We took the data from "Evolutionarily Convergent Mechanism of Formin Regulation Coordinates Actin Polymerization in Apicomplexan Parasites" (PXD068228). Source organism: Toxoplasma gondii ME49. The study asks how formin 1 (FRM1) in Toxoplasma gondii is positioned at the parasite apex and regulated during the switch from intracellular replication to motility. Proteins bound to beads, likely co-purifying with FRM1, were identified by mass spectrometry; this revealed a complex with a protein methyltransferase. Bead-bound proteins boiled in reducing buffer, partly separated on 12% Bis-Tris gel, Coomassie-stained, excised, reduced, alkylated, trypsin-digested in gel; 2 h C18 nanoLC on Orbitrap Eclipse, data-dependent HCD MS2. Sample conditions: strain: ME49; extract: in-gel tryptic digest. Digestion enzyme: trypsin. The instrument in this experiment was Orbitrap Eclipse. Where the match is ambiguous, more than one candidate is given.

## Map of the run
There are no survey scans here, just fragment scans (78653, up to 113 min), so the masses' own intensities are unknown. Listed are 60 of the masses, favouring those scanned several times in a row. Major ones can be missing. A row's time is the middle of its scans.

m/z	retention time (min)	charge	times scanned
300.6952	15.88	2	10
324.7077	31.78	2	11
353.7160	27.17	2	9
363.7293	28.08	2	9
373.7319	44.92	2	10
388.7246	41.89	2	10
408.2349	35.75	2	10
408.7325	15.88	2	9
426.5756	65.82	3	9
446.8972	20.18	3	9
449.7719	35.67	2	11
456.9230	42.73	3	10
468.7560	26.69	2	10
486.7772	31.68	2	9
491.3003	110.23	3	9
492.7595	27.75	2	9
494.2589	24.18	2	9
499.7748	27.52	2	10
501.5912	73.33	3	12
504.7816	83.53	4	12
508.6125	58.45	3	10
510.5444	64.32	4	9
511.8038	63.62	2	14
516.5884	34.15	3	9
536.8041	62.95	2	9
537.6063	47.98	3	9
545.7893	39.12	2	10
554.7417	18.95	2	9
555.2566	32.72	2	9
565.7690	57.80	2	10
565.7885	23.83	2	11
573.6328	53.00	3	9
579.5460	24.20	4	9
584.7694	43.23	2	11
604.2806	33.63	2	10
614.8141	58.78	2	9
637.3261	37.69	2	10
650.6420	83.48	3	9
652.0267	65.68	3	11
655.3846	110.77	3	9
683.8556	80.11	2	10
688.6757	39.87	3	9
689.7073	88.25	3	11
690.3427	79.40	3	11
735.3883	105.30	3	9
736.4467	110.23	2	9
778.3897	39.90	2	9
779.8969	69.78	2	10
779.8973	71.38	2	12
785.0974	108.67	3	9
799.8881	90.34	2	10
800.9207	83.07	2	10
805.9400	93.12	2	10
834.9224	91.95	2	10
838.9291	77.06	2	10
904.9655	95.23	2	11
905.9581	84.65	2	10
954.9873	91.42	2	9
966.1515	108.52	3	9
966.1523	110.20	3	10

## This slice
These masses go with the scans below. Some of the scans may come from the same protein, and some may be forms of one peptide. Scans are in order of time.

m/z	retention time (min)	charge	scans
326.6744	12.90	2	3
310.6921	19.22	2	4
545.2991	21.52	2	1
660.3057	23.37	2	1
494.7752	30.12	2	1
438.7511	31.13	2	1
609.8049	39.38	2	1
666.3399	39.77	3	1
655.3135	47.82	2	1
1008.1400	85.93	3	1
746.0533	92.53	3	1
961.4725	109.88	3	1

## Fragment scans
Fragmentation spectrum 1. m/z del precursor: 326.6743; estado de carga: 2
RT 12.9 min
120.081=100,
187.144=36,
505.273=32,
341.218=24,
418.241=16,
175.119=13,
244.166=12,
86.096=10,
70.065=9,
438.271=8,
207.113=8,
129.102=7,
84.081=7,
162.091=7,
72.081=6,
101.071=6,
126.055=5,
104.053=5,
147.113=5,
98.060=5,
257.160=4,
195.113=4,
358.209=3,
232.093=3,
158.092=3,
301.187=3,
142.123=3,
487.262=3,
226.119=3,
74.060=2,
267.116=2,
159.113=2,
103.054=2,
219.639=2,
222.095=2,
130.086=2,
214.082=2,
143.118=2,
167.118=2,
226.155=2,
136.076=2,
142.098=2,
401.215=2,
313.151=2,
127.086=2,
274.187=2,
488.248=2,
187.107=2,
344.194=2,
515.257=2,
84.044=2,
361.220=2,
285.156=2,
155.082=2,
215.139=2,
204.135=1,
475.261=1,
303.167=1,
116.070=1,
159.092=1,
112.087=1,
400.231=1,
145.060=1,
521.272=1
Candidate: unidentified

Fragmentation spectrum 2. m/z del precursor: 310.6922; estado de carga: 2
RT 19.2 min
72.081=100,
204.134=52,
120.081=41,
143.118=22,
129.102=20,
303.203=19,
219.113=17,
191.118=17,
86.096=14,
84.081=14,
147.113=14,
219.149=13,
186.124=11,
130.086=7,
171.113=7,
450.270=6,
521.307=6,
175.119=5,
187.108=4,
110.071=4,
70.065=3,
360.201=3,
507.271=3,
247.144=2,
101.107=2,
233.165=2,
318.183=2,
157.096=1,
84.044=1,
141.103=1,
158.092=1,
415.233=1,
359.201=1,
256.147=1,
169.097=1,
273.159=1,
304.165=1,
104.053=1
Candidate: no reliable match

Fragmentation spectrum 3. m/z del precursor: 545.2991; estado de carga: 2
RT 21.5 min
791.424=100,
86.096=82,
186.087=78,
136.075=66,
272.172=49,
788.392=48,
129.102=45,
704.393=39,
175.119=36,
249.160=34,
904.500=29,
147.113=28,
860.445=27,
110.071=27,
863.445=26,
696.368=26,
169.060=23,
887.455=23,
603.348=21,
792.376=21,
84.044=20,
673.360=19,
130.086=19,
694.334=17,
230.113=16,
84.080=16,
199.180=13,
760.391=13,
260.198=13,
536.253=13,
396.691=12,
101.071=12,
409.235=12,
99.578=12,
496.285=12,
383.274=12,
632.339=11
Candidate: ANLSTGSAQLK (prob. 0.99)
Protein: Uncharacterized protein (TGME49_280590, A0A125YM71)
Explained peaks:
147.113,y1+
260.198,y2+
603.348,y6+
704.393,y7+
791.424,y8+
904.500,y9+
186.087,b2+
129.102,y1-H2O+
130.086,y1-NH3+
169.060,b2-NH3+
84.044,immonium Q-NH3
84.080,immonium K-NH3
86.096,immonium L/I
101.071,immonium Q

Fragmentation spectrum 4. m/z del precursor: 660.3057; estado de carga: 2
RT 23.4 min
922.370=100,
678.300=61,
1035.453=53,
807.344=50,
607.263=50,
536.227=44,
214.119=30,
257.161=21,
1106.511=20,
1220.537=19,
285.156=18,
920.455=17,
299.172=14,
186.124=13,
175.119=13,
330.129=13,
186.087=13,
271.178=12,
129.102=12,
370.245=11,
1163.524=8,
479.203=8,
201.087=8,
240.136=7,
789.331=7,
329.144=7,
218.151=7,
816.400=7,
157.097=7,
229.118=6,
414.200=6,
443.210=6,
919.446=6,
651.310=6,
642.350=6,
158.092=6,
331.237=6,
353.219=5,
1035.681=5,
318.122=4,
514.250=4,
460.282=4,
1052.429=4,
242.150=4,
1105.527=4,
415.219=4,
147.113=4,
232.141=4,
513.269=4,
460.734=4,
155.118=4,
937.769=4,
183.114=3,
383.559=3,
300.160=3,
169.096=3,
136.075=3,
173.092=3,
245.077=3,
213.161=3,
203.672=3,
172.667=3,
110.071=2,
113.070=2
Candidate: VGGALDEAAGGSC[Carbamidomethyl]R (prob. 0.99)
Protein: Uncharacterized protein (TGME49_280590, A0A125YM71)
Explained peaks:
175.119,y1+
479.203,y4+
536.227,y5+
607.263,y6+
678.300,y7+
807.344,y8+
922.370,y9+
1035.453,y10+
1163.524,y12+
1220.537,y13+
157.097,b2+
214.119,b3+
285.156,b4+
513.269,b6+
158.092,y1-NH3+
318.122,y2-NH3+
789.331,y8-H2O+
129.102,a2+
186.124,a3+
257.161,a4+
173.092,int. EA-CO
186.087,int. GGA
201.087,int. EA
229.118,int. LD
242.150,int. GAL
245.077,int. DE
299.172,int. GGAL
329.144,int. EAAG

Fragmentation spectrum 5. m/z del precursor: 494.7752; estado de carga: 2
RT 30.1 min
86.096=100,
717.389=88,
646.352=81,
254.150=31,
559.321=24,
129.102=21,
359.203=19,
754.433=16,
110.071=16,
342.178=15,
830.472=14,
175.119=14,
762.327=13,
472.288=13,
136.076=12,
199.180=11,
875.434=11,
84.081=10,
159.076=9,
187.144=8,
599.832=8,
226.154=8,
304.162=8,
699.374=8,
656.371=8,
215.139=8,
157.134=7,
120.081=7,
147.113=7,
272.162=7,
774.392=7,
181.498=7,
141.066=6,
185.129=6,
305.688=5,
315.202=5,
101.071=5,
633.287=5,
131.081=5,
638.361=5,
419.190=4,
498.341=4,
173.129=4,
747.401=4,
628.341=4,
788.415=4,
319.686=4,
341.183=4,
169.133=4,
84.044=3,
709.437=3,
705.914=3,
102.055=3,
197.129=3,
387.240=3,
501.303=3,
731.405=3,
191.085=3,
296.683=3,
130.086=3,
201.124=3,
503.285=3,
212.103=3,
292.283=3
Candidate: GTIASSLPSR (prob. 0.99)
Protein: Uncharacterized protein (TGME49_280590, A0A125YM71)
Explained peaks:
175.119,y1+
359.203,y3+
472.288,y4+
559.321,y5+
646.352,y6+
717.389,y7+
830.472,y8+
159.076,b2+
272.162,b3+
342.178,y3-NH3+
628.341,y6-H2O+
699.374,y7-H2O+
141.066,b2-H2O+
254.150,b3-H2O+
131.081,a2+
157.134,int. IA-CO
173.129,int. SL-CO
185.129,int. IA
187.144,int. TI-CO
197.129,int. TI-H2O
201.124,int. SL
215.139,int. TI
86.096,immonium L/I

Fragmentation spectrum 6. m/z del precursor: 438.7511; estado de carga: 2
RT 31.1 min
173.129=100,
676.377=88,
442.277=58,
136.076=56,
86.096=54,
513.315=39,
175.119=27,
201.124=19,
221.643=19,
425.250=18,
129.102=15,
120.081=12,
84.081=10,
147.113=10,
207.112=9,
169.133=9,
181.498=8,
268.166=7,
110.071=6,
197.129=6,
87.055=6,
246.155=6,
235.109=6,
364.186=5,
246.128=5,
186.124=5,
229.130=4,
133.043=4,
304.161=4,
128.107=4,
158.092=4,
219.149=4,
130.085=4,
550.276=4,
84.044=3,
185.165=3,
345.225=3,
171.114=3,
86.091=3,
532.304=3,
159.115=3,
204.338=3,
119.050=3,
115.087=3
Candidate: SLYAPVAR (prob. 0.99)
Protein: Uncharacterized protein (TGME49_280590, A0A125YM71)
Explained peaks:
175.119,y1+
246.155,y2+
345.225,y3+
442.277,y4+
221.643,y4++
513.315,y5+
676.377,y6+
201.124,b2+
364.186,b3+
158.092,y1-NH3+
229.130,y2-NH3+
425.250,y4-NH3+
173.129,a2+
169.133,int. PV-CO
171.114,int. VA
197.129,int. PV
207.112,int. YA-CO
235.109,int. YA
268.166,int. APV
86.096,immonium L/I
136.076,immonium Y

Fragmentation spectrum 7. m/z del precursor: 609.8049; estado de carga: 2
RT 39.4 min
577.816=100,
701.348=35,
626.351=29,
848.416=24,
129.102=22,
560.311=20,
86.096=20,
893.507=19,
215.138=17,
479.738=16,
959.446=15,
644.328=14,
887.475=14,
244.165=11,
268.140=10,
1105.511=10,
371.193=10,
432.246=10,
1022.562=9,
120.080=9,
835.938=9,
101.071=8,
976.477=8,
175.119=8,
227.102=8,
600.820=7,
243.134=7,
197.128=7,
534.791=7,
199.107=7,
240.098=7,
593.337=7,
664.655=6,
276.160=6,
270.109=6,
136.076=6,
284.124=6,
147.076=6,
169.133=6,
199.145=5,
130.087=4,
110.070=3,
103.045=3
Candidate: IEQFGPDGVEK (prob. 0.99)
Protein: Uncharacterized protein (TGME49_280590, A0A125YM71)
Explained peaks:
432.246,y4+
644.328,y6+
701.348,y7+
848.416,y8+
976.477,y9+
1105.511,y10+
243.134,b2+
371.193,b3+
129.102,y1-H2O+
130.087,y1-NH3+
959.446,y9-NH3+
479.738,y9-H2O++
215.138,a2+
270.109,int. GPD
86.096,immonium L/I
101.071,immonium Q
120.080,immonium F

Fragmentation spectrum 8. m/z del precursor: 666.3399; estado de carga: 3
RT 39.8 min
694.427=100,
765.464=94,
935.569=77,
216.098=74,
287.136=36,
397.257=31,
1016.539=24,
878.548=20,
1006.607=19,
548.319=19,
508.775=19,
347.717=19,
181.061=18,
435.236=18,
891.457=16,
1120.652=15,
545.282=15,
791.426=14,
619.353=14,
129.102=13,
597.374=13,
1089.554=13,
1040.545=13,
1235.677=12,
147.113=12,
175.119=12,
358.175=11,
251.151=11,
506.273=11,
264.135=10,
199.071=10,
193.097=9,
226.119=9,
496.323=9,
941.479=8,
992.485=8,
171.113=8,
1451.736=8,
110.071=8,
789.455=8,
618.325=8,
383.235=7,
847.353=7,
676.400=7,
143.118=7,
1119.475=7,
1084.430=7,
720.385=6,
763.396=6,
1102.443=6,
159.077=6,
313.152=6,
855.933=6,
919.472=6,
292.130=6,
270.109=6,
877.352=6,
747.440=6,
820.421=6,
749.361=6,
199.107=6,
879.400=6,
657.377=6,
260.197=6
Candidate: SQAASTSEDNAGIAPTVHIK (prob. 0.99)
Protein: Uncharacterized protein (TGME49_280590, A0A125YM71)
Explained peaks:
147.113,y1+
260.197,y2+
397.257,y3+
496.323,y4+
597.374,y5+
694.427,y6+
347.717,y6++
765.464,y7+
383.235,y7++
878.548,y8+
935.569,y9+
1006.607,y10+
1120.652,y11+
1235.677,y12+
820.421,y16++
855.933,y17++
891.457,y18++
216.098,b2+
287.136,b3+
358.175,b4+
877.352,b9+
129.102,y1-H2O+
199.071,b2-NH3+
270.109,b3-NH3+
143.118,int. GI-CO
159.077,int. AS
171.113,int. GI
199.107,int. PT
251.151,int. HI
435.236,int. PTVH
548.319,int. PTVHI
110.071,immonium H

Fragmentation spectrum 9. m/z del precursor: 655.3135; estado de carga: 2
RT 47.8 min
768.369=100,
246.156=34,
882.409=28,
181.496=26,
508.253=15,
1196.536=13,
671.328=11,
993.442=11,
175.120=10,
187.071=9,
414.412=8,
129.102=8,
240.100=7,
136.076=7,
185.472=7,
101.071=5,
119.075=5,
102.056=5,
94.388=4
Candidate: LGEQNPYFDAR (prob. 0.99)
Protein: Uncharacterized protein (TGME49_280590, A0A125YM71)
Explained peaks:
175.120,y1+
246.156,y2+
508.253,y4+
768.369,y6+
882.409,y7+
1196.536,y10+
993.442,y8-NH3+
187.071,int. GE
101.071,immonium Q
102.056,immonium E
136.076,immonium Y

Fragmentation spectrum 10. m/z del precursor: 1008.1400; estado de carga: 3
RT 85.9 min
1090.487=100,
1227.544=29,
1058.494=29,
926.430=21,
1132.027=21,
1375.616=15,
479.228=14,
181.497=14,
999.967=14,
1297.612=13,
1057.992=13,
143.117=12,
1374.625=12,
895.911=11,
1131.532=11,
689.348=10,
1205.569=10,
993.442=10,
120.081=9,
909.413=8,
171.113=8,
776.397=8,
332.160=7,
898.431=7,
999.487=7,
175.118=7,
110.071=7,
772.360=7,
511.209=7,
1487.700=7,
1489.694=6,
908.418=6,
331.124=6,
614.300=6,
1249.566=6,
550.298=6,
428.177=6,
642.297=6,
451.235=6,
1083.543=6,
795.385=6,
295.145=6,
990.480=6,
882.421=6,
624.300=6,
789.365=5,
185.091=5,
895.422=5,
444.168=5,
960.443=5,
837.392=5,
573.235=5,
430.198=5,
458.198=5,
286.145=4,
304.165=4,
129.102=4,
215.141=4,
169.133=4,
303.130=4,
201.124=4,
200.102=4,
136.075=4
Candidate: AVDSGPSFFVPESNTLFHPGC[Carbamidomethyl]SPTSAASR (prob. 0.99)
Protein: Uncharacterized protein (TGME49_280590, A0A125YM71)
Explained peaks:
175.118,y1+
689.348,y7+
776.397,y8+
993.442,y10+
1090.487,y11+
1227.544,y12+
1374.625,y13+
1487.700,y14+
895.422,y17++
1057.992,y20++
1131.532,y21++
171.113,b2+
286.145,b3+
430.198,b5+
908.418,b9+
999.967,y19-NH3++
143.117,a2+
185.091,int. PS
215.141,int. TL
295.145,int. FF
303.130,int. SNT
331.124,int. ESN
332.160,int. PSF
428.177,int. PESN
479.228,int. PSFF
110.071,immonium H
120.081,immonium F
1058.494,y20++ M+1
1132.027,y21++ M+1

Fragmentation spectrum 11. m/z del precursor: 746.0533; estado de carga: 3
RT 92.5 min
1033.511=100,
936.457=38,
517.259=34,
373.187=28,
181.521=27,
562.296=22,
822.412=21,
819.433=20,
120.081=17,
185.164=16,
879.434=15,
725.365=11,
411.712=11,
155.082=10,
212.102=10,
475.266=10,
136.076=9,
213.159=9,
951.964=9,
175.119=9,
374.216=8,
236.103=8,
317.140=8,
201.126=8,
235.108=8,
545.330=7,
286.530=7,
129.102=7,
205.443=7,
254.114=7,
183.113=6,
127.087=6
Candidate: LVFSPFQPSSLPGGPYSTGAAR (prob. 0.99)
Protein: Uncharacterized protein (TGME49_280590, A0A125YM71)
Explained peaks:
175.119,y1+
374.216,y4+
475.266,y5+
562.296,y6+
725.365,y7+
822.412,y8+
411.712,y8++
879.434,y9+
936.457,y10+
1033.511,y11+
517.259,y11++
213.159,b2+
819.433,b7+
185.164,a2+
127.087,int. PG-CO
155.082,int. PG
183.113,int. SL-H2O
201.126,int. SL
212.102,int. PGG
235.108,int. FS
373.187,int. PFQ
120.081,immonium F
136.076,immonium Y

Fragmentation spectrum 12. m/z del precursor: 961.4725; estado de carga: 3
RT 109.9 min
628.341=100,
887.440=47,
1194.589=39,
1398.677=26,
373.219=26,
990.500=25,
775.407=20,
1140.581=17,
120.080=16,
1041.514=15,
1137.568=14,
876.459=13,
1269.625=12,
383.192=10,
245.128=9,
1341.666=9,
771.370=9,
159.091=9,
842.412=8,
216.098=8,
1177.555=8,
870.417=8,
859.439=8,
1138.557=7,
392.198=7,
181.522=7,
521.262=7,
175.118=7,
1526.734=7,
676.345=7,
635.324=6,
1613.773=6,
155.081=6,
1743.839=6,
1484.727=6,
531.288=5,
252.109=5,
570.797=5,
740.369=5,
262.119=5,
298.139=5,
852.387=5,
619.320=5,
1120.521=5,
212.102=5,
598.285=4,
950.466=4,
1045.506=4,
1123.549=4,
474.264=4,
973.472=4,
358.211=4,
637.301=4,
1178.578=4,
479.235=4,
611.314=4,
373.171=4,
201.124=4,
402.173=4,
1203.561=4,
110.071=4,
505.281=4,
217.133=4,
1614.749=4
Candidate: FPFLGGGPNPGVESQGFGFNTFPGTPTR (prob. 0.95)
Protein: Uncharacterized protein (TGME49_280590, A0A125YM71)
Explained peaks:
175.118,y1+
373.219,y3+
474.264,y4+
531.288,y5+
628.341,y6+
775.407,y7+
876.459,y8+
990.500,y9+
1137.568,y10+
1194.589,y11+
1341.666,y12+
1398.677,y13+
1526.734,y14+
1613.773,y15+
245.128,b2+
392.198,b3+
505.281,b4+
619.320,b6+
676.345,b7+
887.440,b9+
1041.514,b11+
1140.581,b12+
1269.625,b13+
1484.727,b15+
611.314,y6-NH3+
859.439,y8-NH3+
973.472,y9-NH3+
1177.555,y11-NH3+
870.417,b9-NH3+
1123.549,b12-NH3+
217.133,a2+
155.081,int. GP
212.102,int. PN
216.098,int. SQ
262.119,int. FN
358.211,int. PFL
373.171,int. GVES
383.192,int. PGVE
598.285,int. PGVESQ
120.080,immonium F

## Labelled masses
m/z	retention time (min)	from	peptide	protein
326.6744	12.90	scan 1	no label	-
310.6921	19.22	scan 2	no label	-
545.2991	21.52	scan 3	ANLSTGSAQLK	Uncharacterized protein (A0A125YM71)
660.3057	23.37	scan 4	VGGALDEAAGGSC[Carbamidomethyl]R	Uncharacterized protein (A0A125YM71)
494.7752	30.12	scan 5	GTIASSLPSR	Uncharacterized protein (A0A125YM71)
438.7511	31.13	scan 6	SLYAPVAR	Uncharacterized protein (A0A125YM71)
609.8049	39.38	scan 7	IEQFGPDGVEK	Uncharacterized protein (A0A125YM71)
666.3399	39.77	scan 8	SQAASTSEDNAGIAPTVHIK	Uncharacterized protein (A0A125YM71)
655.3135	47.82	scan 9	LGEQNPYFDAR	Uncharacterized protein (A0A125YM71)
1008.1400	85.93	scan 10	AVDSGPSFFVPESNTLFHPGC[Carbamidomethyl]SPTSAASR	Uncharacterized protein (A0A125YM71)
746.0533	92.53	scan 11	LVFSPFQPSSLPGGPYSTGAAR	Uncharacterized protein (A0A125YM71)
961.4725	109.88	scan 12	FPFLGGGPNPGVESQGFGFNTFPGTPTR	Uncharacterized protein (A0A125YM71)

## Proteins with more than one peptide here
- Scans 3, 4, 5, 6, 7, 8, 9, 10, 11 and 12: 10 peptides of Uncharacterized protein (TGME49_280590, A0A125YM71). These scans cover residues 481-491, 694-743, 806-813, 831-883, 1046-1065, 1311-1321 and 1563-1573 of its 2806 residues.